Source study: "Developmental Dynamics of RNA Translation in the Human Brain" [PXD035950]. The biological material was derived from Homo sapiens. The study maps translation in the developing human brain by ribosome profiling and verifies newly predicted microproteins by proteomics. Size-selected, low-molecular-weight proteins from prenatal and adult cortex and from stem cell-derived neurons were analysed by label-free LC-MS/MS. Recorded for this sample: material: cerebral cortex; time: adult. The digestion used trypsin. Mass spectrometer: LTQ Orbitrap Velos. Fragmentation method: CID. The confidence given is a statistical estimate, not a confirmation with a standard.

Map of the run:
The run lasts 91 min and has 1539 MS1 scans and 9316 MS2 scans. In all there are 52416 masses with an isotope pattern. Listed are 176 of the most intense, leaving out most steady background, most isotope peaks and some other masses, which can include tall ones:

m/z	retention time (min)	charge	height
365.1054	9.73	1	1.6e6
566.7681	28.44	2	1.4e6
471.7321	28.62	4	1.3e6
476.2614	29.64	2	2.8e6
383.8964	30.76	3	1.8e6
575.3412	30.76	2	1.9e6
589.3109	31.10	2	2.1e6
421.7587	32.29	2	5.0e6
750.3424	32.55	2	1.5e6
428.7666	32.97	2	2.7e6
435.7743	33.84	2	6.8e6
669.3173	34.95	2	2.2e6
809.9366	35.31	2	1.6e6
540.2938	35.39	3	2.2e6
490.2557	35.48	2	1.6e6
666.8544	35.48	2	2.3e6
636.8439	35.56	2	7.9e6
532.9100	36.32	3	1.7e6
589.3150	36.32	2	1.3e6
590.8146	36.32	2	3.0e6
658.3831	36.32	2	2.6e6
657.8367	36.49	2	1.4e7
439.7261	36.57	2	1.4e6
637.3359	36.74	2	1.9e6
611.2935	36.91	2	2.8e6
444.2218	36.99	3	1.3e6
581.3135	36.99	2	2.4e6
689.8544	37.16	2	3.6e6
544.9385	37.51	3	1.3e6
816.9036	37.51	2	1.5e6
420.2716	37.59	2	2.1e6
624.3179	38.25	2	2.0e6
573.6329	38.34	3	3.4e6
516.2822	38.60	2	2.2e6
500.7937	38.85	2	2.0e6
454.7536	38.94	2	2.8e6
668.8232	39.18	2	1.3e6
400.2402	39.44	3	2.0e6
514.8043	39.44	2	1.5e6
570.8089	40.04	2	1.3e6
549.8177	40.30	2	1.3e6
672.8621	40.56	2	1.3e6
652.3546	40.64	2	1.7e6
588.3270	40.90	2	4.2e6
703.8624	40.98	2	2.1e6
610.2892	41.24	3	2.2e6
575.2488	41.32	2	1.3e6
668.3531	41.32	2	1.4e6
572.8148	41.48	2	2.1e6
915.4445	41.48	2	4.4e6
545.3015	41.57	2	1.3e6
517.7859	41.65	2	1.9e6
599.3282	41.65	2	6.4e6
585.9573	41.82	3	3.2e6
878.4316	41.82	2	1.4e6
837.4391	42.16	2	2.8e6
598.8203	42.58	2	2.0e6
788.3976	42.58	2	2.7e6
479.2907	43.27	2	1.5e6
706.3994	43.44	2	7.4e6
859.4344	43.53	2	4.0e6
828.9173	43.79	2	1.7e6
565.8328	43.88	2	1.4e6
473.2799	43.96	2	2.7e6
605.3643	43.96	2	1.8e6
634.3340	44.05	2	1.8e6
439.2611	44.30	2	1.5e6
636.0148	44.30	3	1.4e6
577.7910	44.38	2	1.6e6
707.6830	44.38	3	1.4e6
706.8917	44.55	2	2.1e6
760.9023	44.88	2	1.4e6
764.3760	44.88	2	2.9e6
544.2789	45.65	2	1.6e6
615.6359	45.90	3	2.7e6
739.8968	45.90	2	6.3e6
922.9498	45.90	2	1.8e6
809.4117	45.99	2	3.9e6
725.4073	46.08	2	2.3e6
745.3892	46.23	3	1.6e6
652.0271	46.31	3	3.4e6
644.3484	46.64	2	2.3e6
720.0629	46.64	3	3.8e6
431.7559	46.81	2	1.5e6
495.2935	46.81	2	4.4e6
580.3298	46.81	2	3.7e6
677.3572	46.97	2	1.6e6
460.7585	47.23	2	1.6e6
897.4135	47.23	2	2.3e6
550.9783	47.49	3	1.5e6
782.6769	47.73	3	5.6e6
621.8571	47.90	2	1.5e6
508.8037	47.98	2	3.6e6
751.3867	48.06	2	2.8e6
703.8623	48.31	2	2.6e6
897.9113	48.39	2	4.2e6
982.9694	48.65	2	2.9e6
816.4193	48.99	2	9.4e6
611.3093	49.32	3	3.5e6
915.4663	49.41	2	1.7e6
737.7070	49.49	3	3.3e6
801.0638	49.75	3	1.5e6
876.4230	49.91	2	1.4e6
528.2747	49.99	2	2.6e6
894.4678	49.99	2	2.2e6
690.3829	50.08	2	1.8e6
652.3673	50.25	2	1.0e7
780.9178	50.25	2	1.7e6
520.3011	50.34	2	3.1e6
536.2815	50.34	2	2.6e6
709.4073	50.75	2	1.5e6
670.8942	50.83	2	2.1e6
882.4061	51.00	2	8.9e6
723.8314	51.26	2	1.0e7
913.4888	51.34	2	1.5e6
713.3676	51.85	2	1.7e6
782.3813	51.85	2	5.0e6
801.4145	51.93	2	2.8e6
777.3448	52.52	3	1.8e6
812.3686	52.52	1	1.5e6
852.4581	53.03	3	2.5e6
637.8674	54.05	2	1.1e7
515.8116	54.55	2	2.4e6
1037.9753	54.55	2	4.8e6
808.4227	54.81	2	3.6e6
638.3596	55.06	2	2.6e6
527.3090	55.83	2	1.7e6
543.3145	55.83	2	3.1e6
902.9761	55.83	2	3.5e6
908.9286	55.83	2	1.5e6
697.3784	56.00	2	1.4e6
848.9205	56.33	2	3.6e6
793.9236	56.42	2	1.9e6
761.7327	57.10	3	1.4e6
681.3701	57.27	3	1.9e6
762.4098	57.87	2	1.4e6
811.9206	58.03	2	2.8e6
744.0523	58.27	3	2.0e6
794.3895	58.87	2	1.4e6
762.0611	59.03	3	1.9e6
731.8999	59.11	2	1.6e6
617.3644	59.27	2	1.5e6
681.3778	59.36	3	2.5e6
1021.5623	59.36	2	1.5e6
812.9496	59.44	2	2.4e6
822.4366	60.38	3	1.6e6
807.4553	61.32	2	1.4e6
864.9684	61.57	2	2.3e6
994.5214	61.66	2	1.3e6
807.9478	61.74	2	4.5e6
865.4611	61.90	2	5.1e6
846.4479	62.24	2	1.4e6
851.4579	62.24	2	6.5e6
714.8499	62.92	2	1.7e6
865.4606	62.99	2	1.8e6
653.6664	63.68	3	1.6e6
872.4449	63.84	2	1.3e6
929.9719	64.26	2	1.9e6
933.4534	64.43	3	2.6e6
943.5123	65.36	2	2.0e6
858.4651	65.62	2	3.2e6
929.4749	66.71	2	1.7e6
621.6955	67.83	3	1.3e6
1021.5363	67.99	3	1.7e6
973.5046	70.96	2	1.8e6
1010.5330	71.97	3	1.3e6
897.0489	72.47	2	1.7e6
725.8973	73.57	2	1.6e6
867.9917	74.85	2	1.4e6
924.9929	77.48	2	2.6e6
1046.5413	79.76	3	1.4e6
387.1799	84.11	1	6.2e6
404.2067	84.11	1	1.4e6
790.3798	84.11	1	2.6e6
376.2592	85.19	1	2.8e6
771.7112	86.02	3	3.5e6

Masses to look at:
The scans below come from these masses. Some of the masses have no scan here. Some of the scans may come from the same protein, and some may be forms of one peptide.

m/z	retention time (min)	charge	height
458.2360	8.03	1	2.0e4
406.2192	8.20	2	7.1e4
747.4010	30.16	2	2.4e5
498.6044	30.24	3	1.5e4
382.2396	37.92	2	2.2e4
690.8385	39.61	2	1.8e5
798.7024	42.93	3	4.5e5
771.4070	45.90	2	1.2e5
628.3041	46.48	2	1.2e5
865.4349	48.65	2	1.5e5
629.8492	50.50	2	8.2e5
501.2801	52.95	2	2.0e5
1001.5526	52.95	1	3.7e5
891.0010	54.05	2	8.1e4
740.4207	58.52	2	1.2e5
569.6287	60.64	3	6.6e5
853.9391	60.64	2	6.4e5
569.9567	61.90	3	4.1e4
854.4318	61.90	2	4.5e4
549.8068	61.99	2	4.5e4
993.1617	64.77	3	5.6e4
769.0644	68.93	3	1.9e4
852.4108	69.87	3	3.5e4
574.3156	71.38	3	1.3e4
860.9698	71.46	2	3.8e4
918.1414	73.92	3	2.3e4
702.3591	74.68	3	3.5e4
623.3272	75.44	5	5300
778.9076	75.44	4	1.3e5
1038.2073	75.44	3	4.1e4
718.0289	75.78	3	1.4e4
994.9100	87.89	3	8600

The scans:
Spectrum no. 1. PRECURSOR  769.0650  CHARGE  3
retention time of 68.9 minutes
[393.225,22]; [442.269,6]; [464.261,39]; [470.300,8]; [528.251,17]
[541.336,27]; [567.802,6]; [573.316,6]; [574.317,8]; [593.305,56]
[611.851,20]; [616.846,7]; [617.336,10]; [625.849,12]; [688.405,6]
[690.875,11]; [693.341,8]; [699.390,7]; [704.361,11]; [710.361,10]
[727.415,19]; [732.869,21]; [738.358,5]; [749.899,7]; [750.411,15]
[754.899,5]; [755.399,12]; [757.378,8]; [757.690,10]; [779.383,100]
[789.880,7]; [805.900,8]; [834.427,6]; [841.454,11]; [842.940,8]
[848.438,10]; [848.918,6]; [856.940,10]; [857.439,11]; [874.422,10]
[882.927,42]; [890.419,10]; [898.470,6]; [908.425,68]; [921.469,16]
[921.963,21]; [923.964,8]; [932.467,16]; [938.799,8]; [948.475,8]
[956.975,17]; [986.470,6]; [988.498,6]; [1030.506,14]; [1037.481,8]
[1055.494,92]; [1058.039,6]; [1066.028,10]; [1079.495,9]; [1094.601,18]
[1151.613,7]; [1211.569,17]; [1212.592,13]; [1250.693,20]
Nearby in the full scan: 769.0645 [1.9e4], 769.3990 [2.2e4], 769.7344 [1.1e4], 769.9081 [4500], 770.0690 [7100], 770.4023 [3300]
Matched peaks: 393.225 -> y3 +FAR, 464.261 -> y4 +A, 593.305 -> y5 +E, 779.383 -> y6 +W, 908.425 -> y7 +E, 1055.494 -> y8 +F, 528.251 -> y8^2, 1211.569 -> y10 +GV, 704.361 -> y12^2 +PV, 732.869 -> y13^2 +G, 789.880 -> y14^2 +N, 882.927 -> y15^2 +W, 932.467 -> y16^2 +V, 442.269 -> b4, 541.336 -> b5 +V, 727.415 -> b6 +W, 841.454 -> b7 +N, 898.470 -> b8 +G, 1094.601 -> b10 +PV, 1151.613 -> b11 +G, 1250.693 -> b12 +V, 625.849 -> b12^2, 699.390 -> b13^2 +F, 856.940 -> b15^2 +EW, 921.469 -> b16^2 +E, 956.975 -> b17^2 +A, 1030.506 -> b18^2 +F, 1066.028 -> b19^2 +A, 890.419 -> y7-18, 1037.481 -> y8-18, 874.422 -> y15-17^2, 923.964 -> y16-17^2, 567.802 -> b11-17^2, 616.846 -> b12-18^2, 617.336 -> b12-17^2, 690.875 -> b13-17^2, 754.899 -> b14-18^2, 755.399 -> b14-17^2, 848.438 -> b15-17^2, 948.475 -> b17-17^2, 470.300 -> KQ(+0.98)IV internal, 857.439 -> b15^2+i, 921.963 -> b16^2+i
ID: AKQ(+0.98)IVWNGPVGVFEWEAFAR
How sure: 95%

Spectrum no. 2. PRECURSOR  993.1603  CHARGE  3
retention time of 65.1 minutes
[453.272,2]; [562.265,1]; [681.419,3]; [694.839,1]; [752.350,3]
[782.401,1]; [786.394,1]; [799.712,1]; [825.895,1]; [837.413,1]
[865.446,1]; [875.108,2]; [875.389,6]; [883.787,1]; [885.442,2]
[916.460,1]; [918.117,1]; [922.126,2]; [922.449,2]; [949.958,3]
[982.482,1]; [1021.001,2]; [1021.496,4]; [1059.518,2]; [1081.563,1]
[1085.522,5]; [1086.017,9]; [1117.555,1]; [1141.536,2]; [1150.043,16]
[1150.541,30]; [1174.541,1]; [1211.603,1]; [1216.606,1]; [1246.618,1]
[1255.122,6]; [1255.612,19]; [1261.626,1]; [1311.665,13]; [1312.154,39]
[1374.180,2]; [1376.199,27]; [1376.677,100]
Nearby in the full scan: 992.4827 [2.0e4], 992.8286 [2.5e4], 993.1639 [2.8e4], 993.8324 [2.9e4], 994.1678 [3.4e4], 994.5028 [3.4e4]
Matched peaks: 752.350 -> y6, 865.446 -> y7 +L, 1059.518 -> y9 +GH, 1174.541 -> y10 +D, 1255.612 -> y11-18, 1085.522 -> b9-17, 1311.665 -> b11-17, 786.394 -> b13-18^2
ID: VDDKVNFHFILFNNVDGHLYELDGR with an M+1 precursor
How sure: 45%
Lower-ranked matches: VDDKVN(+0.98)FHFILFNNVDGHLYELDGR [10%]; something else [45%]

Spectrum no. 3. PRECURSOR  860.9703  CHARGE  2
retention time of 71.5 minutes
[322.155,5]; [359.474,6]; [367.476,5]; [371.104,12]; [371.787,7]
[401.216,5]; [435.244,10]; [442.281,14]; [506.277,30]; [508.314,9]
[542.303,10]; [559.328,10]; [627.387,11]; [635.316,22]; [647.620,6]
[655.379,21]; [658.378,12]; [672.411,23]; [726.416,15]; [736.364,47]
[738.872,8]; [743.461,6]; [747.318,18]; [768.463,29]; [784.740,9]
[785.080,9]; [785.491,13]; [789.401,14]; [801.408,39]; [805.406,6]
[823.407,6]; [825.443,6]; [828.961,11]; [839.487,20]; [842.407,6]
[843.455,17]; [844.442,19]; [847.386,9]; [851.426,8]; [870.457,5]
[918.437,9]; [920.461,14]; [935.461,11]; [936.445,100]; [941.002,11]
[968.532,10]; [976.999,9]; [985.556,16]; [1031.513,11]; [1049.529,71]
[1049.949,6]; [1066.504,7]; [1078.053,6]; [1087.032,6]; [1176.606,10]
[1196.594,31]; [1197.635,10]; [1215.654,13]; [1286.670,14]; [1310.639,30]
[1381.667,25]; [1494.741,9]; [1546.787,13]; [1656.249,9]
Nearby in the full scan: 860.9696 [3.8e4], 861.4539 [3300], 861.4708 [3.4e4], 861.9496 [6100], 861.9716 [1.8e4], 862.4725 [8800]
Matched peaks: 322.155 -> y2 +M(+15.99)R, 435.244 -> y3 +L, 506.277 -> y4 +A, 635.316 -> y5 +E, 736.364 -> y6 +T, 936.445 -> y8 +AQ(+0.98), 1049.529 -> y9 +L, 1196.594 -> y10 +F, 1310.639 -> y11 +N, 1381.667 -> y12 +A, 1494.741 -> y13 +L, 672.411 -> b6, 785.491 -> b7 +L, 985.556 -> b9 +AQ(+0.98), 1215.654 -> b11 +TE, 801.408 -> y7-64, 847.386 -> y7-18, 918.437 -> y8-18, 1031.513 -> y9-18, 738.872 -> y13-18^2, 508.314 -> b5-17, 655.379 -> b6-17, 768.463 -> b7-17, 839.487 -> b8-17, 968.532 -> b9-17, 1197.635 -> b11-18
ID: ILLANFLAQ(+0.98)TEALM(+15.99)R
How sure: 95%

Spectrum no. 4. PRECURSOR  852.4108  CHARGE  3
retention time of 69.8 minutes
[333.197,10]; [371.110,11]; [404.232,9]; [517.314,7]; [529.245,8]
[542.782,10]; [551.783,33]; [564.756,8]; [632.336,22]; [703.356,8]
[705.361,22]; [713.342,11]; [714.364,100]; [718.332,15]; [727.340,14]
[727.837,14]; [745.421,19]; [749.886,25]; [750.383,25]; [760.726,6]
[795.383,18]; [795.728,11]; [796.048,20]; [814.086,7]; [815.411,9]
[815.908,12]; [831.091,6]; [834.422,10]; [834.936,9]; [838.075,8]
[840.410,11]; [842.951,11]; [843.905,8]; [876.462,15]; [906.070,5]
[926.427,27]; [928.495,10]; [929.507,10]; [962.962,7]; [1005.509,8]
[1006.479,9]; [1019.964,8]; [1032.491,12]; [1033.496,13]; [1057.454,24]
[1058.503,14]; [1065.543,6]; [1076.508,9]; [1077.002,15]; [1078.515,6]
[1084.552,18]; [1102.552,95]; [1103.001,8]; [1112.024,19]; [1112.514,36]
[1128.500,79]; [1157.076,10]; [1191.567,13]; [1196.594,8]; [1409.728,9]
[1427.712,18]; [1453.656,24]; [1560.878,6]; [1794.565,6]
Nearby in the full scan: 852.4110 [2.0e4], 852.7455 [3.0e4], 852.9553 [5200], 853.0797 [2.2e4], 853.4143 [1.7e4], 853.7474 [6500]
Matched peaks: 404.232 -> y4, 517.314 -> y5 +L, 632.336 -> y6 +D, 745.421 -> y7 +L, 876.462 -> y8 +M, 1005.509 -> y9 +E, 1102.552 -> y10 +P, 551.783 -> y10^2, 1427.712 -> y13 +PDL, 714.364 -> y13^2, 749.886 -> y14^2 +A, 815.411 -> y15^2 +M, 1065.543 -> y20^2, 926.427 -> b8, 1057.454 -> b9 +M, 529.245 -> b9^2, 1128.500 -> b10 +A, 564.756 -> b10^2, 1453.656 -> b13 +PDL, 727.340 -> b13^2, 1019.964 -> b18^2, 1076.508 -> b19^2 +L, 1112.024 -> b20^2 +A, 1084.552 -> y10-18, 542.782 -> y10-18^2, 1409.728 -> y13-18, 705.361 -> y13-18^2, 718.332 -> b13-18^2, 1103.001 -> b20-18^2, 727.837 -> b13^2+i, 750.383 -> y14^2+i, 815.908 -> y15^2+i, 1077.002 -> b19^2+i
ID: DFYKN(+0.98)GTVMAPDLPEMLDLAGTR
How sure: 90%

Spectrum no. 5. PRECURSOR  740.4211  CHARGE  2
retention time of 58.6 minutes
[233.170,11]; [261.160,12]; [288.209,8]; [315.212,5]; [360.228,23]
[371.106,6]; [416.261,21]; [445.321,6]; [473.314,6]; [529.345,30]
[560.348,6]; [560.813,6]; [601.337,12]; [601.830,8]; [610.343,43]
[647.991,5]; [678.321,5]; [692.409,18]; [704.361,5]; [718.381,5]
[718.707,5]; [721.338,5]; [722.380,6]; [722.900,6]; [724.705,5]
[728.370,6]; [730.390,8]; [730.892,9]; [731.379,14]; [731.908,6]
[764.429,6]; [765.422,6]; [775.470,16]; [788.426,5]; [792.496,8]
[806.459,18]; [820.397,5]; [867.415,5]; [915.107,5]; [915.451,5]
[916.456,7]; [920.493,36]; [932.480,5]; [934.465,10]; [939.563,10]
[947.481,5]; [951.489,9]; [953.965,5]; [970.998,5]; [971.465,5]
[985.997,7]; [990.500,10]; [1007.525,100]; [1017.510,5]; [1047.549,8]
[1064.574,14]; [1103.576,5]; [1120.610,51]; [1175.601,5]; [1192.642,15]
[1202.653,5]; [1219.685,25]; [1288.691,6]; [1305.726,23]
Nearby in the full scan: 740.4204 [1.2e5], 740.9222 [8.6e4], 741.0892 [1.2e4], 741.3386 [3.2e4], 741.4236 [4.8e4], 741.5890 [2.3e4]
Matched peaks: 416.261 -> y3 +QIR, 529.345 -> y4 +L, 692.409 -> y5 +Y, 806.459 -> y6 +N, 920.493 -> y7 +N, 1007.525 -> y8 +S, 1120.610 -> y9 +L, 560.813 -> y9^2, 1219.685 -> y10 +V, 610.343 -> y10^2, 261.160 -> b2 +FI, 360.228 -> b3 +V, 473.314 -> b4 +L, 560.348 -> b5 +S, 788.426 -> b7 +NN, 951.489 -> b8 +Y, 1064.574 -> b9 +L, 1192.642 -> b10 +Q, 1305.726 -> b11 +I, 990.500 -> y8-17, 1103.576 -> y9-17, 1202.653 -> y10-17, 601.337 -> y10-18^2, 601.830 -> y10-17^2, 934.465 -> b8-17, 1047.549 -> b9-17, 1175.601 -> b10-17, 1288.691 -> b11-17, 445.321 -> a4, 731.908 -> precursor-17^2
ID: FIVLSNNYLQIR
How sure: 99%

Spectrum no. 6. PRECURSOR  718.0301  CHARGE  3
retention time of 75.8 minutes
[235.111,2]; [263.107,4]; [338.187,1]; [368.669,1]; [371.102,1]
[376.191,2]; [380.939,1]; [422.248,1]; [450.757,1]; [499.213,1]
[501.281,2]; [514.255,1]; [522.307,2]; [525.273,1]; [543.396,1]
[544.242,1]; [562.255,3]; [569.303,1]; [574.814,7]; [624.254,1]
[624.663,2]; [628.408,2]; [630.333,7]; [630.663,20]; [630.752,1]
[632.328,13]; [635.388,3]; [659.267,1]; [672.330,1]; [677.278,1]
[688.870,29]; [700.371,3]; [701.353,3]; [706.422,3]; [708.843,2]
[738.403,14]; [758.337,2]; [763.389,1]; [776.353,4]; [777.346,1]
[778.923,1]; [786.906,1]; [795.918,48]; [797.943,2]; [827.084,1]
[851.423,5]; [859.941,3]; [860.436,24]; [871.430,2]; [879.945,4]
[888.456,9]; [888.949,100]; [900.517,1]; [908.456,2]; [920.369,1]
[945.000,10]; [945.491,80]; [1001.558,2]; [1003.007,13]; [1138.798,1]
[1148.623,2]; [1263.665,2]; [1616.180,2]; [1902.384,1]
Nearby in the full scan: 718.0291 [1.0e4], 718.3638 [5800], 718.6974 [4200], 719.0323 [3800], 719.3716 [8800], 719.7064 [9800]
Matched peaks: 338.187 -> y2 +YR, 522.307 -> y4 +AL, 635.388 -> y5 +L, 706.422 -> y6 +A, 422.248 -> y7^2 +H, 900.517 -> y8 +G, 450.757 -> y8^2, 1001.558 -> y9 +T, 501.281 -> y9^2, 1148.623 -> y10 +F, 574.814 -> y10^2, 1263.665 -> y11 +D, 632.328 -> y11^2, 688.870 -> y12^2 +I, 738.403 -> y13^2 +V, 795.918 -> y14^2 +D, 860.436 -> y15^2 +Q(+0.98), 888.949 -> y16^2 +G, 945.491 -> y17^2 +L, 630.663 -> y17^3, 1003.007 -> y18^2 +D, 263.107 -> b2 +FD, 376.191 -> b3 +L, 562.255 -> b5 +GQ(+0.98), 677.278 -> b6 +D, 776.353 -> b7 +V, 851.423 -> b16^2, 786.906 -> y14-18^2, 879.945 -> y16-18^2, 544.242 -> b5-18, 659.267 -> b6-18, 758.337 -> b7-18, 871.430 -> b8-18, 235.111 -> a2
ID: FDLGQ(+0.98)DVIDFTGHALALYR
How sure: 99%

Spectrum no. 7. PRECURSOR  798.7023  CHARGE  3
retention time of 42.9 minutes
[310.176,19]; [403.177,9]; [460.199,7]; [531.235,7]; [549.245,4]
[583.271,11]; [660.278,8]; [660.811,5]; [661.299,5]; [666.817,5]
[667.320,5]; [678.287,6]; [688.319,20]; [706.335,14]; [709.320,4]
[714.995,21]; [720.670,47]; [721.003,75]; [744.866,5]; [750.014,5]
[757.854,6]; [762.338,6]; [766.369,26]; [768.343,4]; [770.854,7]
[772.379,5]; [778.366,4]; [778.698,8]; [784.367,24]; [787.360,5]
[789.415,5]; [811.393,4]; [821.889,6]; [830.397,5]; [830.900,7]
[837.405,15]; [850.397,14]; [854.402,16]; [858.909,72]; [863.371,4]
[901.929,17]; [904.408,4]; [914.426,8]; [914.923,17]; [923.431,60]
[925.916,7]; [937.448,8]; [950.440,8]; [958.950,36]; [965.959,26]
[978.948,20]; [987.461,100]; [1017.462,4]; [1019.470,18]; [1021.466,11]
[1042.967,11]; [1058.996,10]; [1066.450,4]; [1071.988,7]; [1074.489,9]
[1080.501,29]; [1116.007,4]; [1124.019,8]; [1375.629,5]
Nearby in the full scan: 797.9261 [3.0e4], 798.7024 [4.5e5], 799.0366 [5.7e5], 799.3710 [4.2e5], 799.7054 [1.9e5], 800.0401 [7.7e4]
Matched peaks: 310.176 -> y2 +YK, 583.271 -> y5 +ASD, 854.402 -> y8 +GGR(+0.98), 1017.462 -> y9 +Y, 1074.489 -> y10 +G, 1375.629 -> y13 +PGF, 688.319 -> y13^2, 766.369 -> y14^2 +R, 830.397 -> y15^2 +Q, 858.909 -> y16^2 +G, 923.431 -> y17^2 +E, 958.950 -> y18^2 +A, 987.461 -> y19^2 +G, 1080.501 -> y20^2 +W, 720.670 -> y20^3, 1124.019 -> y21^2 +S, 549.245 -> b5, 678.287 -> b6 +E, 863.371 -> b8 +GQ, 1019.470 -> b9 +R, 660.811 -> b12^2 +PGF, 770.854 -> b14^2 +GY, 1042.967 -> b20^2, 757.854 -> y14-17^2, 821.889 -> y15-17^2, 850.397 -> y16-17^2, 914.426 -> y17-18^2, 914.923 -> y17-17^2, 950.440 -> y18-17^2, 978.948 -> y19-17^2, 1071.988 -> y20-17^2, 403.177 -> b3-18, 460.199 -> b4-18, 531.235 -> b5-18, 660.278 -> b6-18, 762.338 -> b14-17^2, 721.003 -> y20^3+i, 830.900 -> y15^2+i
ID: FSWGAEGQRPGFGYGGR(+0.98)ASDYK
How sure: 35%
Lower-ranked matches: something else [65%]

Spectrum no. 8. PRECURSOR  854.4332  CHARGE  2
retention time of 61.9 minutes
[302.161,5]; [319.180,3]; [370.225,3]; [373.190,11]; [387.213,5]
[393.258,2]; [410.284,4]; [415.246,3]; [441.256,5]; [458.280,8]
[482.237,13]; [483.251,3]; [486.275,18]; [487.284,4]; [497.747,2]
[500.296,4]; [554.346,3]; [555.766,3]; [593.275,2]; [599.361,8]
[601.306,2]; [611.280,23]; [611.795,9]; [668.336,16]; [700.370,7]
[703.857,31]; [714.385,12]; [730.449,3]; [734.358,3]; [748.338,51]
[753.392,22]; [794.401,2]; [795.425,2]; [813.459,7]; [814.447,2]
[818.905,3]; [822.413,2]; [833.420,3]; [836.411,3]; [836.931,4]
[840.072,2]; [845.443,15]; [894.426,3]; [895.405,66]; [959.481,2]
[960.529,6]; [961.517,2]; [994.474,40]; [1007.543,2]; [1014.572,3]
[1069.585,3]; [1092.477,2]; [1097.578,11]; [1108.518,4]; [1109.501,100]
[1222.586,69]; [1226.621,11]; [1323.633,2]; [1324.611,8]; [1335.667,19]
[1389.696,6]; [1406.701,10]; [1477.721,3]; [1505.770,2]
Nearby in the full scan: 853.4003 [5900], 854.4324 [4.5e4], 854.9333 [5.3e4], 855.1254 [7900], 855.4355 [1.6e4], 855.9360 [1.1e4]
Matched peaks: 482.237 -> y4, 611.280 -> y5 +Q(+0.98), 748.338 -> y6 +H, 895.405 -> y7 +F, 994.474 -> y8 +V, 497.747 -> y8^2, 1109.501 -> y9 +D, 1222.586 -> y10 +I, 611.795 -> y10^2, 1335.667 -> y11 +L, 668.336 -> y11^2, 1406.701 -> y12 +A, 703.857 -> y12^2, 1505.770 -> y13 +V, 753.392 -> y13^2, 818.905 -> y14^2 +M, 373.190 -> b4, 486.275 -> b5 +L, 599.361 -> b6 +I, 714.385 -> b7 +D, 813.459 -> b8 +V, 960.529 -> b9 +F, 1097.578 -> b10 +H, 1226.621 -> b11 +Q(+0.98), 1389.696 -> b12 +Y, 593.275 -> y5-18, 1092.477 -> y9-17, 458.280 -> a5, 1069.585 -> a10
ID: AMVALIDVFHQ(+0.98)YSGR
How sure: 99%

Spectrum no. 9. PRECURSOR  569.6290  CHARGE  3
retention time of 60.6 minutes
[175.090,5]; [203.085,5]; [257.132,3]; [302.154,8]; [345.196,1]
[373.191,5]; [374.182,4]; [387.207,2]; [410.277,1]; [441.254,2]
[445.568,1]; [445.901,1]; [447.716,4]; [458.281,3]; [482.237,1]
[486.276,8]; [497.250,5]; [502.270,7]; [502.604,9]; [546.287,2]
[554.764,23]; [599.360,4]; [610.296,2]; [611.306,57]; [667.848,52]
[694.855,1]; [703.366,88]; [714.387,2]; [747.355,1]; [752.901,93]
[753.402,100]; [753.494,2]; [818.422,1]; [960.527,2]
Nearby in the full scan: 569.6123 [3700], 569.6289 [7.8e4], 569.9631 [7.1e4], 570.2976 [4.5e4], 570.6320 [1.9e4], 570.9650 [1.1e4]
Relative to scan 8, this peptide measures about 0.99 Da lighter. Recurring here: that scan's b4, b5, b6, b7, b9 and y4. Moved by the same mass, divided by the ion's charge: scan 8's y5 to 610.296, y6 to 747.355, y8^2 to 497.250, y10^2 to 611.306, y11^2 to 667.848.
Matched peaks: 482.237 -> y4, 610.296 -> y5 +Q, 747.355 -> y6 +H, 374.182 -> y6^2, 447.716 -> y7^2 +F, 497.250 -> y8^2 +V, 554.764 -> y9^2 +D, 611.306 -> y10^2 +I, 667.848 -> y11^2 +L, 703.366 -> y12^2 +A, 752.901 -> y13^2 +V, 502.270 -> y13^3, 818.422 -> y14^2 +M, 203.085 -> b2 +AM, 302.154 -> b3 +V, 373.191 -> b4 +A, 486.276 -> b5 +L, 599.360 -> b6 +I, 714.387 -> b7 +D, 960.527 -> b9 +VF, 694.855 -> b12^2 +HQY, 175.090 -> a2, 345.196 -> a4, 458.281 -> a5, 502.604 -> y13^3+i, 753.402 -> y13^2+i
ID: AMVALIDVFHQYSGR
How sure: 99%

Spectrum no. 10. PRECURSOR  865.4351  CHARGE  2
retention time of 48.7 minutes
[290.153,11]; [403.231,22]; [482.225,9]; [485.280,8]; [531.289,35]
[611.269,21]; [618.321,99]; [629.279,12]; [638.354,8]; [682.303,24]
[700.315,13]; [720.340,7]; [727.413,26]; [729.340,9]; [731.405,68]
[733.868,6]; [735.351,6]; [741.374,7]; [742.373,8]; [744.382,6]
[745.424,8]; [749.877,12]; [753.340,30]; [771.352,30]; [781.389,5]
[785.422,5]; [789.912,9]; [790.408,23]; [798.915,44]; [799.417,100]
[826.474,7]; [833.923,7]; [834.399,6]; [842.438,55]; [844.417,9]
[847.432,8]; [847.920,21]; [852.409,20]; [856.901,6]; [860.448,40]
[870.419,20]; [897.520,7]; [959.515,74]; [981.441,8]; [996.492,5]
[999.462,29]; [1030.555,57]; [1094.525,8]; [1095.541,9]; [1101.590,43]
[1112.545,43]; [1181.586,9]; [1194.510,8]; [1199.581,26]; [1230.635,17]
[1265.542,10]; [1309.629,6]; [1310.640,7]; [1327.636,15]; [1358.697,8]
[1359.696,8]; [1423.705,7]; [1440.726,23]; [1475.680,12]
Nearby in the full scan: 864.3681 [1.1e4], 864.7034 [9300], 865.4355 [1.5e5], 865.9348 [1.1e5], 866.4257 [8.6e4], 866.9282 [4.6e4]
Matched peaks: 403.231 -> y3 +LRD, 531.289 -> y4 +Q, 618.321 -> y5 +S, 731.405 -> y6 +L, 860.448 -> y7 +E, 959.515 -> y8 +V, 1030.555 -> y9 +A, 1101.590 -> y10 +A, 1230.635 -> y11 +E, 1358.697 -> y12 +Q, 629.279 -> b5, 700.315 -> b6 +A, 771.352 -> b7 +A, 870.419 -> b8 +V, 999.462 -> b9 +E, 1112.545 -> b10 +L, 1199.581 -> b11 +S, 1327.636 -> b12 +Q, 1440.726 -> b13 +L, 798.915 -> b14^2 +R, 842.438 -> y7-18, 482.225 -> b4-18, 611.269 -> b5-18, 682.303 -> b6-18, 753.340 -> b7-18, 852.409 -> b8-18, 1309.629 -> b12-18, 1423.705 -> b13-17, 789.912 -> b14-18^2, 790.408 -> b14-17^2, 485.280 -> SQLR internal, 1310.640 -> b12-18+i, 1359.696 -> y12+i
ID: EIEQEAAVELSQLRD
How sure: 99%

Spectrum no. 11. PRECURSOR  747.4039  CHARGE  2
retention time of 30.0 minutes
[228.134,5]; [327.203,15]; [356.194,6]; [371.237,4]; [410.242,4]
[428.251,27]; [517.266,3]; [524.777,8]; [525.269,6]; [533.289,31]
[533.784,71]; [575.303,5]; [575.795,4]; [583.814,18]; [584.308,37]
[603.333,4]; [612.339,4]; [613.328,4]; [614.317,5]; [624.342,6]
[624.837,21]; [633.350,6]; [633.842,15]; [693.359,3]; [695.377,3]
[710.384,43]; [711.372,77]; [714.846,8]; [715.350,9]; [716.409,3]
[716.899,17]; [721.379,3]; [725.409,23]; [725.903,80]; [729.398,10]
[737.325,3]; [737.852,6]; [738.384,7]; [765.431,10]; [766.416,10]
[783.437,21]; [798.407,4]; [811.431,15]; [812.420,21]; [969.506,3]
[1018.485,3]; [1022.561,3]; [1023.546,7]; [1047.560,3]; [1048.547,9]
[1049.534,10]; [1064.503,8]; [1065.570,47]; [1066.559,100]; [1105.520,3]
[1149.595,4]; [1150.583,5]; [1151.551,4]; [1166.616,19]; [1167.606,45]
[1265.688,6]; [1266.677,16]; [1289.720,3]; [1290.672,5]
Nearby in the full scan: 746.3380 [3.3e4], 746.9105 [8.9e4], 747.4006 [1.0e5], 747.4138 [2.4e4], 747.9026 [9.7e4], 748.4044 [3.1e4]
Matched peaks: 517.266 -> y5, 614.317 -> y6 +P, 711.372 -> y7 +P, 812.420 -> y8 +T, 969.506 -> y9 +R(+0.98), 1066.559 -> y10 +P, 533.784 -> y10^2, 1167.606 -> y11 +T, 584.308 -> y11^2, 1266.677 -> y12 +V, 633.842 -> y12^2, 228.134 -> b2 +NI, 327.203 -> b3 +V, 428.251 -> b4 +T, 783.437 -> b7 +PR(+0.98)T, 1290.672 -> b12, 693.359 -> y7-18, 1048.547 -> y10-18, 1049.534 -> y10-17, 524.777 -> y10-18^2, 525.269 -> y10-17^2, 1149.595 -> y11-18, 1150.583 -> y11-17, 575.303 -> y11-18^2, 575.795 -> y11-17^2, 624.837 -> y12-18^2, 410.242 -> b4-18, 765.431 -> b7-18, 766.416 -> b7-17, 356.194 -> TPR(+0.98) internal
ID: NIVTPR(+0.98)TPPPSQ(+0.98)GK
How sure: 99%

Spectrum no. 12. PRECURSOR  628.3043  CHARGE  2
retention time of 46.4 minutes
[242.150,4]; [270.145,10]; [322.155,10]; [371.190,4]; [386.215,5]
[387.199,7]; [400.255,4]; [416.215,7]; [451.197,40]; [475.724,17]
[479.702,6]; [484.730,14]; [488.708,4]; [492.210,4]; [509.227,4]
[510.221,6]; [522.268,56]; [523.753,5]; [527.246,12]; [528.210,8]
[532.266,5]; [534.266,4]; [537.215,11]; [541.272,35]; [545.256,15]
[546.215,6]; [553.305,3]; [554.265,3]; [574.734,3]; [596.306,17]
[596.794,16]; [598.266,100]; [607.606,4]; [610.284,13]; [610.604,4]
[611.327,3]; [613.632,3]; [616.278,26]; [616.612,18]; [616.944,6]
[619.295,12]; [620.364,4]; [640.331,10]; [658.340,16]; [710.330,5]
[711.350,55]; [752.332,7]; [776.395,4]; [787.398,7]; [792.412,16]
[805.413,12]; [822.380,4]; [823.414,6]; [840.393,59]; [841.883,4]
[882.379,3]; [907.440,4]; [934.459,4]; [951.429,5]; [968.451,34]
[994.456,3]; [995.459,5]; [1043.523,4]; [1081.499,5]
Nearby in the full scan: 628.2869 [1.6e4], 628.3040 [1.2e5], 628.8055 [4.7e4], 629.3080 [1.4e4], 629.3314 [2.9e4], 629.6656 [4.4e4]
Matched peaks: 322.155 -> y2 +M(+15.99)R, 451.197 -> y3 +E, 598.266 -> y4 +F, 711.350 -> y5 +L, 840.393 -> y6 +E, 968.451 -> y7 +Q, 484.730 -> y7^2, 541.272 -> y8^2 +I, 416.215 -> b4, 545.256 -> b5 +E, 658.340 -> b6 +L, 805.413 -> b7 +F, 934.459 -> b8 +E, 387.199 -> y3-64, 534.266 -> y4-64, 776.395 -> y6-64, 822.380 -> y6-18, 951.429 -> y7-17, 475.724 -> y7-18^2, 532.266 -> y8-18^2, 270.145 -> b3-18, 527.246 -> b5-18, 640.331 -> b6-18, 787.398 -> b7-18, 596.306 -> precursor-64^2, 619.295 -> precursor-18^2, 242.150 -> IQ internal, 371.190 -> IQE internal
ID: SSIQELFEM(+15.99)R
How sure: 99%

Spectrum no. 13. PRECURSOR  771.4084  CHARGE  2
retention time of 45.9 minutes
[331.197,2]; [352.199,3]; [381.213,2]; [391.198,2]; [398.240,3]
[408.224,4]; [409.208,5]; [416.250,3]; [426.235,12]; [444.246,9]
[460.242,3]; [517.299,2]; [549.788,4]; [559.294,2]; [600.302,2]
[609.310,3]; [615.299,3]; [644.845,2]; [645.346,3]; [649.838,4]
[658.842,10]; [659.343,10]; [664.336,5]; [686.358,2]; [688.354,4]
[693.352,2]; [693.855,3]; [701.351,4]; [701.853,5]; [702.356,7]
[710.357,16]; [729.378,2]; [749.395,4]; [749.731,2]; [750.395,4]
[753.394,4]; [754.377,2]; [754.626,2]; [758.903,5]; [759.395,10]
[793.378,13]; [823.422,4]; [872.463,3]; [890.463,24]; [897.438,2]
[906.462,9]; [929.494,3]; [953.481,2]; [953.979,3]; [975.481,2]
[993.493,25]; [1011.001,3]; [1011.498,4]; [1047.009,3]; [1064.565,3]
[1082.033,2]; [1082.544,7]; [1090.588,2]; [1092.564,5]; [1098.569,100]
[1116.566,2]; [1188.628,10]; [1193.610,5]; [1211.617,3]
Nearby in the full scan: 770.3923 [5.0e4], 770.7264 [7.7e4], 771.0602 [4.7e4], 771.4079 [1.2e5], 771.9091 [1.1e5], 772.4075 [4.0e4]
Matched peaks: 331.197 -> y3 +PSK, 460.242 -> y4 +E, 688.354 -> y6 +EV, 759.395 -> y7 +A, 872.463 -> y8 +I, 1098.569 -> y10 +PE, 549.788 -> y10^2, 686.358 -> y13^2 +SSV, 444.246 -> b5, 1211.617 -> b12, 426.235 -> b5-18, 1064.565 -> b11-18, 1193.610 -> b12-18, 416.250 -> a5
ID: GLSSVPEIAEVEPSK
How sure: 99%

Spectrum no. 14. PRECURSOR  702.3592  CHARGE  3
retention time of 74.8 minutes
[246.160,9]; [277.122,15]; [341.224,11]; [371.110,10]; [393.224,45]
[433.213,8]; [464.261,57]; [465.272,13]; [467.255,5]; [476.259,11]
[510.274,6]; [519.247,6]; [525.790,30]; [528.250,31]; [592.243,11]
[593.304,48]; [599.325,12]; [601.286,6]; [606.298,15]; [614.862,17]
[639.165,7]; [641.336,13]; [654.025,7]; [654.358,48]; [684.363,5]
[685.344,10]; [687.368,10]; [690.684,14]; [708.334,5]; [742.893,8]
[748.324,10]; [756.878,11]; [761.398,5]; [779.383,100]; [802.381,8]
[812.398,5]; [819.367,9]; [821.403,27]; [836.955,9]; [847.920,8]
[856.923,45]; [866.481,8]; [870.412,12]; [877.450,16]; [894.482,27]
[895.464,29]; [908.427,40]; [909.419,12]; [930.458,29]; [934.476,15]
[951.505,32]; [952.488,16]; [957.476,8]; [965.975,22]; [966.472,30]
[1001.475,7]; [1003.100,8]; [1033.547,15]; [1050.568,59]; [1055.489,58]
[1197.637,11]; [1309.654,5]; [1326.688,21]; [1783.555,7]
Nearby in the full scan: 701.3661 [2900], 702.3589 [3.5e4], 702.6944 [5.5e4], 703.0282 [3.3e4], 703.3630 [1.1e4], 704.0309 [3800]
Compared with scan 1, this peptide measures about 200.12 Da lighter. Shared peaks include that scan's y3, y4, y5, y6, y7, y8 and y8^2. Moved by the same mass: that scan's b5 to 341.224 (b3 here), b7 to 641.336 (b5 here), b10 to 894.482 (b8 here), b11 to 951.505 (b9 here), b12 to 1050.568 (b10 here).
Matched peaks: 246.160 -> y2 +AR, 393.224 -> y3 +F, 464.261 -> y4 +A, 593.304 -> y5 +E, 779.383 -> y6 +W, 908.427 -> y7 +E, 1055.489 -> y8 +F, 528.250 -> y8^2, 606.298 -> y10^2 +GV, 341.224 -> b3 +QIV, 641.336 -> b5 +WN, 894.482 -> b8 +GPV, 951.505 -> b9 +G, 1050.568 -> b10 +V, 1197.637 -> b11 +F, 1326.688 -> b12 +E, 519.247 -> y8-18^2, 510.274 -> b4-17, 877.450 -> b8-17, 934.476 -> b9-17, 1033.547 -> b10-17, 1309.654 -> b12-17, 592.243 -> FEWE internal
ID: QIVWNGPVGVFEWEAFAR
How sure: 99%

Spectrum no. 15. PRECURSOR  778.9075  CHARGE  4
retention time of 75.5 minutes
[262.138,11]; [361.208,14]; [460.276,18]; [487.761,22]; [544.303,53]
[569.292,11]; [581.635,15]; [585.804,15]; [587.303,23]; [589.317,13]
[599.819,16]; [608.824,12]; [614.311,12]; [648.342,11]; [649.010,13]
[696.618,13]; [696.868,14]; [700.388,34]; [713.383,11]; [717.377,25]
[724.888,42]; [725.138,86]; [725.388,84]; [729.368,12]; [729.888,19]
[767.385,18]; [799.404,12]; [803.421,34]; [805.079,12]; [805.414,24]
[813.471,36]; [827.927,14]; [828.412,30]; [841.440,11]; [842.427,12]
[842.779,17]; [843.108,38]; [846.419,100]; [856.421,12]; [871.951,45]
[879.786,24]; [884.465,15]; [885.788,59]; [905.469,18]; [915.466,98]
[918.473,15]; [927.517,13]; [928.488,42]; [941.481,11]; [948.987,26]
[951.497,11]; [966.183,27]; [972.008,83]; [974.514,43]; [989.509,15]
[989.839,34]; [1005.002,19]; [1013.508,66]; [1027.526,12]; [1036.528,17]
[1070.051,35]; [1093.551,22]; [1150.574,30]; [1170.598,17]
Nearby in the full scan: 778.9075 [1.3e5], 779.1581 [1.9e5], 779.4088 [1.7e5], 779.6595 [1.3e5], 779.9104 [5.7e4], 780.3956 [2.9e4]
Matched peaks: 262.138 -> y2 +DK, 361.208 -> y3 +V, 460.276 -> y4 +V, 589.317 -> y5 +E, 717.377 -> y6 +Q, 846.419 -> y7 +E, 974.514 -> y8 +K, 487.761 -> y8^2, 544.303 -> y9^2 +I, 608.824 -> y10^2 +E, 729.888 -> y12^2 +LE, 803.421 -> y13^2 +F, 871.951 -> y14^2 +H, 581.635 -> y14^3, 915.466 -> y15^2 +S, 972.008 -> y16^2 +L, 648.342 -> y16^3, 1036.528 -> y17^2 +E, 1093.551 -> y18^2 +N, 729.368 -> y18^3, 1150.574 -> y19^2 +N, 767.385 -> y19^3, 805.079 -> y20^3 +I, 842.779 -> y21^3 +L, 885.788 -> y22^3 +E, 928.488 -> y23^3 +K, 696.618 -> y23^4, 966.183 -> y24^3 +L, 724.888 -> y24^4, 587.303 -> b5, 700.388 -> b6 +L, 813.471 -> b7 +I, 927.517 -> b8 +N, 1170.598 -> b10 +NE, 585.804 -> b10^2, 827.927 -> b14^2, 884.465 -> b15^2 +L, 948.987 -> b16^2 +E, 1013.508 -> b17^2 +E, 1070.051 -> b18^2 +I, 989.509 -> b25^3, 828.412 -> y7-18, 599.819 -> y10-18^2, 1027.526 -> y17-18^2, 569.292 -> b5-18, 1005.002 -> b17-17^2, 696.868 -> y23^4+i, 725.138 -> y24^4+i, 725.388 -> y24^4+2i, 805.414 -> y20^3+i, 843.108 -> y21^3+i, 989.839 -> b25^3+i
ID: SELKELINNELSHFLEEIKEQEVVDK
How sure: 99%

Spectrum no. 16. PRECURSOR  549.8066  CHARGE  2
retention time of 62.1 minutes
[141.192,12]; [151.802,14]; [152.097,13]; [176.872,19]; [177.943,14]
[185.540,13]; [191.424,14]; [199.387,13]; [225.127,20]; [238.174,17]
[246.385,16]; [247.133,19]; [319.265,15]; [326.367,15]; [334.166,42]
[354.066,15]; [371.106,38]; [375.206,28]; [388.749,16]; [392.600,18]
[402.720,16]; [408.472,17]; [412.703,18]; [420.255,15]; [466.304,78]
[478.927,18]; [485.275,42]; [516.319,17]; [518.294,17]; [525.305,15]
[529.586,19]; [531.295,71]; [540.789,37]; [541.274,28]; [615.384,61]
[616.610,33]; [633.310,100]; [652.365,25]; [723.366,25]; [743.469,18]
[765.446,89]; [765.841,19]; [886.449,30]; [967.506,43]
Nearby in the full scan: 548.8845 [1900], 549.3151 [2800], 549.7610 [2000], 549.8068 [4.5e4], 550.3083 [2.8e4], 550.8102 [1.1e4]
Matched peaks: 247.133 -> y2 +N(+0.98)I, 334.166 -> y3 +S, 633.310 -> y6 +DAL, 886.449 -> y9 +PGV, 466.304 -> b5, 652.365 -> b7 +DA, 765.446 -> b8 +L, 967.506 -> b10 +SN(+0.98)
ID: VLPGVDALSN(+0.98)I
How sure: 98%

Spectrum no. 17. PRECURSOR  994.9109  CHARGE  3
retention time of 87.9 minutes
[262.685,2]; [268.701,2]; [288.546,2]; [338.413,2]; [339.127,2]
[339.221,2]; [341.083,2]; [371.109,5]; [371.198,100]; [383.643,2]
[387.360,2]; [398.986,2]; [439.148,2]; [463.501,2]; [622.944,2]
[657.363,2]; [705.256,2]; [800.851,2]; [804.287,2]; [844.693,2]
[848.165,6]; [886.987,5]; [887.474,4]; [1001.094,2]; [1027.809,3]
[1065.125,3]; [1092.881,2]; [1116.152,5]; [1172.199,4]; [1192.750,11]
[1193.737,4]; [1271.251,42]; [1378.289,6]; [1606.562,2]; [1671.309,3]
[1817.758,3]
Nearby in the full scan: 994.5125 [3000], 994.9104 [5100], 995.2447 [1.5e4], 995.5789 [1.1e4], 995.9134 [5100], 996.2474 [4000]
Matched peaks: 1192.750 -> y11, 1001.094 -> y19^2, 1065.125 -> y21^2 +GA, 1172.199 -> y23^2 +LT, 1271.251 -> y25^2 +PT, 1378.289 -> y27^2 +DV, 886.987 -> b18-18^2, 887.474 -> b18-17^2
ID: QVDVPTLTGAFGILAAHVPTLQVLRPGLV
How sure: 60%
Lower-ranked matches: something else [40%]

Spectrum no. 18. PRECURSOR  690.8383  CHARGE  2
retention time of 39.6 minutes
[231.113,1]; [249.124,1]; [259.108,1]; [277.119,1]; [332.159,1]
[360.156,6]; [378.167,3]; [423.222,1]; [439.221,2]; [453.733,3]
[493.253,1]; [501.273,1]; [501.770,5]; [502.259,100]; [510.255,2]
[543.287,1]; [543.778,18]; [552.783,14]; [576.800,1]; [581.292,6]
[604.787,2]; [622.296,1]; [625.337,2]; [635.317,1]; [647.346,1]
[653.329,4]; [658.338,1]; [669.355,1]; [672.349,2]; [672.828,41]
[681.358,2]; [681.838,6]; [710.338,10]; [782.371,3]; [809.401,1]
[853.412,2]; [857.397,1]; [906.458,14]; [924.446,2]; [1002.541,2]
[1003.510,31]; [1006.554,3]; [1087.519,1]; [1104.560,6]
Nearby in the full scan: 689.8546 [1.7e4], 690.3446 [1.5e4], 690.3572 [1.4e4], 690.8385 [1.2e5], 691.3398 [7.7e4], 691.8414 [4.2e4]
Matched peaks: 439.221 -> y3 +YQ(+0.98)K, 510.255 -> y4 +A, 581.292 -> y5 +A, 710.338 -> y6 +Q(+0.98), 809.401 -> y7 +V, 906.458 -> y8 +P, 453.733 -> y8^2, 1003.510 -> y9 +P, 502.259 -> y9^2, 1104.560 -> y10 +T, 552.783 -> y10^2, 277.119 -> b2 +EF, 378.167 -> b3 +T, 543.778 -> y10-18^2, 259.108 -> b2-18, 360.156 -> b3-18, 653.329 -> b6-18, 782.371 -> b7-18, 853.412 -> b8-18, 924.446 -> b9-18, 1087.519 -> b10-18, 249.124 -> a2, 681.838 -> precursor-18^2, 423.222 -> PPVQ(+0.98) internal
ID: EFTPPVQ(+0.98)AAYQ(+0.98)K
How sure: 99%

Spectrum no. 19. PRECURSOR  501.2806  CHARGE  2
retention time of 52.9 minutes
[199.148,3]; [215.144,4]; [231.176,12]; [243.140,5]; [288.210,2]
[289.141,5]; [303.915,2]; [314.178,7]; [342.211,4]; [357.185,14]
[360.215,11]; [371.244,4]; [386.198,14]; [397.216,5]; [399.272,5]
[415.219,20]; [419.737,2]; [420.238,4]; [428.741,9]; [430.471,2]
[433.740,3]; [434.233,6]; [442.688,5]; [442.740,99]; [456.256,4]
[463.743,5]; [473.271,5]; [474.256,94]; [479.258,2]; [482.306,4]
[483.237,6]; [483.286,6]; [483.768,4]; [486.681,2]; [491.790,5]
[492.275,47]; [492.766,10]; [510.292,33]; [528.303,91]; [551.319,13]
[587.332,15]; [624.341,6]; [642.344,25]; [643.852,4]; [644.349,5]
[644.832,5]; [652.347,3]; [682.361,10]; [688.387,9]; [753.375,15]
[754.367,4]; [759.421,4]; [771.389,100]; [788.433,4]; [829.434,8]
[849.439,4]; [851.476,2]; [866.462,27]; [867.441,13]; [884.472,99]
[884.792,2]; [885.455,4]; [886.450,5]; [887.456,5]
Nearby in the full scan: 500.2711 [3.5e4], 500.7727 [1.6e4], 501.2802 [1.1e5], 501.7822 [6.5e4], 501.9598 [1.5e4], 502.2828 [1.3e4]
Matched peaks: 360.215 -> y3 +ELV, 474.256 -> y4 +N, 688.387 -> y6 +TI, 759.421 -> y7 +A, 415.219 -> b4, 528.303 -> b5 +I, 642.344 -> b6 +N, 771.389 -> b7 +E, 884.472 -> b8 +L, 510.292 -> b5-18, 624.341 -> b6-18, 753.375 -> b7-18, 754.367 -> b7-17, 866.462 -> b8-18, 867.441 -> b8-17, 492.275 -> precursor-18^2, 492.766 -> precursor-17^2
ID: LEATINELV
How sure: 98%

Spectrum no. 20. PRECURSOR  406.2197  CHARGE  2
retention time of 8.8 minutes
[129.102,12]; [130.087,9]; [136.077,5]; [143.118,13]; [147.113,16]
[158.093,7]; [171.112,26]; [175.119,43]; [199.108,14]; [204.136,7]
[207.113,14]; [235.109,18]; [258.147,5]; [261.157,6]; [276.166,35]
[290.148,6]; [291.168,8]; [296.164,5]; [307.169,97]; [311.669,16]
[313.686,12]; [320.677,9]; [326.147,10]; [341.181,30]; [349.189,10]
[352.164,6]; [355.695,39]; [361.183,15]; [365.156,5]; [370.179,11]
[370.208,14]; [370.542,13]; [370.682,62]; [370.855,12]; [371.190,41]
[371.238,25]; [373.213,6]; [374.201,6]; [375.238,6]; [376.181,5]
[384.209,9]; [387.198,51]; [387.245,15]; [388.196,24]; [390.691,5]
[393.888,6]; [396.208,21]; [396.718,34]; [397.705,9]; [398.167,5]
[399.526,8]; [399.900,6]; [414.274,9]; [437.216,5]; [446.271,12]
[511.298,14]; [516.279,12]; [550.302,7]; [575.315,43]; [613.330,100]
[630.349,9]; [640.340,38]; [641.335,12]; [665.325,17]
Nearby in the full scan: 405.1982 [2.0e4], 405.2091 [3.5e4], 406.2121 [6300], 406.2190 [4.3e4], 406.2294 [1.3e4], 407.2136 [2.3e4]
Matched peaks: 147.113 -> y1 +K, 204.136 -> y2 +G, 516.279 -> y5 +PSQ, 613.330 -> y6 +P, 307.169 -> y6^2, 355.695 -> y7^2 +P, 199.108 -> b2 +TP, 665.325 -> b7, 129.102 -> y1-18, 130.087 -> y1-17, 171.112 -> a2, 397.705 -> precursor-17^2
ID: TPPPSQGK
How sure: 90%

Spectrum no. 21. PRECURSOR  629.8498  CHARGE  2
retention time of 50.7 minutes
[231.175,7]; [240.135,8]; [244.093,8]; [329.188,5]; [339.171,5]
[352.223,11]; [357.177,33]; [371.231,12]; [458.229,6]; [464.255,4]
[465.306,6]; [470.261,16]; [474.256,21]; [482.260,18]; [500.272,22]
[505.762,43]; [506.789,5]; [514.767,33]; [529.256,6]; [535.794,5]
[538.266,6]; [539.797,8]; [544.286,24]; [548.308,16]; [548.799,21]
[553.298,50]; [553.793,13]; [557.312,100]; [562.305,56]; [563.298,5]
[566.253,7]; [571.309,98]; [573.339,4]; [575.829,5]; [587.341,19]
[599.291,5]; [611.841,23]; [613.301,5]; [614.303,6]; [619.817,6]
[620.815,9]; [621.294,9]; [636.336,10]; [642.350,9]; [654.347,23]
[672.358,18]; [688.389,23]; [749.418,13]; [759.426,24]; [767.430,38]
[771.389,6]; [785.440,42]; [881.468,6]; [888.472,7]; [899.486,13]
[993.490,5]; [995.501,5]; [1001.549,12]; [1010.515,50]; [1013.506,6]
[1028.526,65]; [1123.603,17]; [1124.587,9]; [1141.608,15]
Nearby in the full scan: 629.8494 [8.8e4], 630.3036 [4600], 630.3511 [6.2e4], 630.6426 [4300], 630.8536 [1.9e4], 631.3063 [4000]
Against scan 19, the neutral mass is about 257.14 Da heavier. Shared peaks include that scan's y4, y6 and y7. Shifted by that mass: scan 19's b4 to 672.358 (b6 here), b5 to 785.440 (b7 here), b6 to 899.486 (b8 here), b7 to 1028.526 (b9 here), b8 to 1141.608 (b10 here).
Matched peaks: 474.256 -> y4, 587.341 -> y5 +I, 688.389 -> y6 +T, 759.426 -> y7 +A, 888.472 -> y8 +E, 1001.549 -> y9 +L, 371.231 -> b3 +EKL, 500.272 -> b4 +E, 571.309 -> b5 +A, 672.358 -> b6 +T, 785.440 -> b7 +I, 899.486 -> b8 +N, 1028.526 -> b9 +E, 514.767 -> b9^2, 1141.608 -> b10 +L, 240.135 -> b2-18, 482.260 -> b4-18, 553.298 -> b5-18, 654.347 -> b6-18, 767.430 -> b7-18, 881.468 -> b8-18, 1010.515 -> b9-18, 505.762 -> b9-18^2, 1123.603 -> b10-18, 1124.587 -> b10-17, 562.305 -> b10-18^2, 244.093 -> NE internal, 357.177 -> INE internal, 470.261 -> INEL internal
ID: EKLEATINELV
How sure: 99%

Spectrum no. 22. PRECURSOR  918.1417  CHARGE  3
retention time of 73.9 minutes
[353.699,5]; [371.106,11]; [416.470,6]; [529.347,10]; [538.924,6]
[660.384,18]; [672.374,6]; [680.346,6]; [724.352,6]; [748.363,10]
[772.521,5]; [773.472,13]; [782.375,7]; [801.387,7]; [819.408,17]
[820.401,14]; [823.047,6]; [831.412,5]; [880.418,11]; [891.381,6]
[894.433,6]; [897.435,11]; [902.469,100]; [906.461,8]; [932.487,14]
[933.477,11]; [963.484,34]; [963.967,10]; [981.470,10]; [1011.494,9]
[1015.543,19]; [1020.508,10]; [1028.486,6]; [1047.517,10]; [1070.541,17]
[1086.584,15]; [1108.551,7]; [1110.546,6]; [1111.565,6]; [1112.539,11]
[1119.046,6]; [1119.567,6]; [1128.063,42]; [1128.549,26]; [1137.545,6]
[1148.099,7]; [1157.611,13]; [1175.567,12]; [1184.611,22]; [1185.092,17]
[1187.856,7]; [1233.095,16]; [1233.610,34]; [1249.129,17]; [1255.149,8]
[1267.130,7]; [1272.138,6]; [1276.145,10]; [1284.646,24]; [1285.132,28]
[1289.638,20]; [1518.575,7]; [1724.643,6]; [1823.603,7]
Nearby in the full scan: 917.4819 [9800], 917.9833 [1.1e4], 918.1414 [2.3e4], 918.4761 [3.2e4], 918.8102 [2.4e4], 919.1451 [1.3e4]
Matched peaks: 529.347 -> y4, 660.384 -> y5 +M, 773.472 -> y6 +I, 906.461 -> y15^2, 963.484 -> y16^2 +N, 1128.063 -> y19^2 +DTL, 1184.611 -> y20^2 +L, 1249.129 -> y21^2 +E, 1284.646 -> y22^2 +A, 1070.541 -> b10, 782.375 -> b14^2, 1112.539 -> b20^2, 1233.095 -> b22^2 +QL, 1289.638 -> b23^2 +L, 1119.046 -> y19-18^2, 1119.567 -> y19-17^2, 1276.145 -> y22-17^2, 981.470 -> b18-18^2
ID: AIAELDTLNEDSYKDSTLIMQLLR
How sure: 99%

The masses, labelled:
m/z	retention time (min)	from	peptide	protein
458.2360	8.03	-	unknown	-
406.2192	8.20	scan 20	TPPPSQGK	MBP
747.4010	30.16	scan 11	NIVTPR(+0.98)TPPPSQ(+0.98)GK	MBP
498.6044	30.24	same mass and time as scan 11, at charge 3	NIVTPR(+0.98)TPPPSQ(+0.98)GK	MBP
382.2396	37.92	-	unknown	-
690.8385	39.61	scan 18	EFTPPVQ(+0.98)AAYQ(+0.98)K	HBB (or a close relative)
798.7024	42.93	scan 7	FSWGAEGQRPGFGYGGR(+0.98)ASDYK (only a guess)	MBP, if the peptide is right
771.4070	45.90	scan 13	GLSSVPEIAEVEPSK	MAP2
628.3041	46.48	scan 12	SSIQELFEM(+15.99)R	MAP2
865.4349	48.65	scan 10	EIEQEAAVELSQLRD	UQCRFS1
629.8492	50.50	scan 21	EKLEATINELV	TXN
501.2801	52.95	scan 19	LEATINELV	TXN
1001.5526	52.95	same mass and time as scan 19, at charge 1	LEATINELV	TXN
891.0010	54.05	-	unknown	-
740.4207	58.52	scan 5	FIVLSNNYLQIR	NCAM1
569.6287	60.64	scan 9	AMVALIDVFHQYSGR	S100B
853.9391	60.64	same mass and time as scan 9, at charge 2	AMVALIDVFHQYSGR	S100B
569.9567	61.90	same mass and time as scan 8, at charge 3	AMVALIDVFHQ(+0.98)YSGR	S100B
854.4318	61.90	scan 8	AMVALIDVFHQ(+0.98)YSGR	S100B
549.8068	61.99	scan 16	VLPGVDALSN(+0.98)I	PGK1
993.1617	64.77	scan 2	VDDKVNFHFILFNNVDGHLYELDGR with an M+1 precursor (only a guess)	UCHL1, if the peptide is right
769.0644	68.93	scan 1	AKQ(+0.98)IVWNGPVGVFEWEAFAR	PGK1
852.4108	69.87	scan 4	DFYKN(+0.98)GTVMAPDLPEMLDLAGTR	MAP2
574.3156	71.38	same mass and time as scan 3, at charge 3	ILLANFLAQ(+0.98)TEALM(+15.99)R	GPI
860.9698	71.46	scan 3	ILLANFLAQ(+0.98)TEALM(+15.99)R	GPI
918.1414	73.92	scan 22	AIAELDTLNEDSYKDSTLIMQLLR	YWHAG (or a close relative)
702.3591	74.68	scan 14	QIVWNGPVGVFEWEAFAR	PGK1
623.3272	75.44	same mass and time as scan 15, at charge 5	SELKELINNELSHFLEEIKEQEVVDK	S100B
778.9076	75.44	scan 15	SELKELINNELSHFLEEIKEQEVVDK	S100B
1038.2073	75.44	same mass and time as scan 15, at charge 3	SELKELINNELSHFLEEIKEQEVVDK	S100B
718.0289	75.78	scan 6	FDLGQ(+0.98)DVIDFTGHALALYR	GDI1 (or a close relative)
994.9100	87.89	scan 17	QVDVPTLTGAFGILAAHVPTLQVLRPGLV (uncertain)	ATP5F1D, if the peptide is right

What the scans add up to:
- Scans 1, 14 and 16: 3 peptides of Phosphoglycerate kinase 1 (PGK1, P00558). These scans cover residues 331-350 and 407-417 of its 417 residues.
- Scans 4, 12 and 13: 3 peptides of Microtubule-associated protein 2 (MAP2, P11137). These scans cover residues 531-540, 794-816 and 1018-1032 of its 1827 residues.
- Scans 8, 9 and 15: 2 peptides of Protein S100-B (S100B, P04271). These scans cover residues 7-21 and 31-56 of its 92 residues.
- Scans 11 and 20: 2 peptides of Myelin basic protein (MBP, P02686). These scans cover residues 226-239 of its 304 residues. Scan 7 may belong here too.
- Scans 19 and 21: 2 peptides of Thioredoxin (TXN, P10599). These scans cover residues 95-105 of its 105 residues.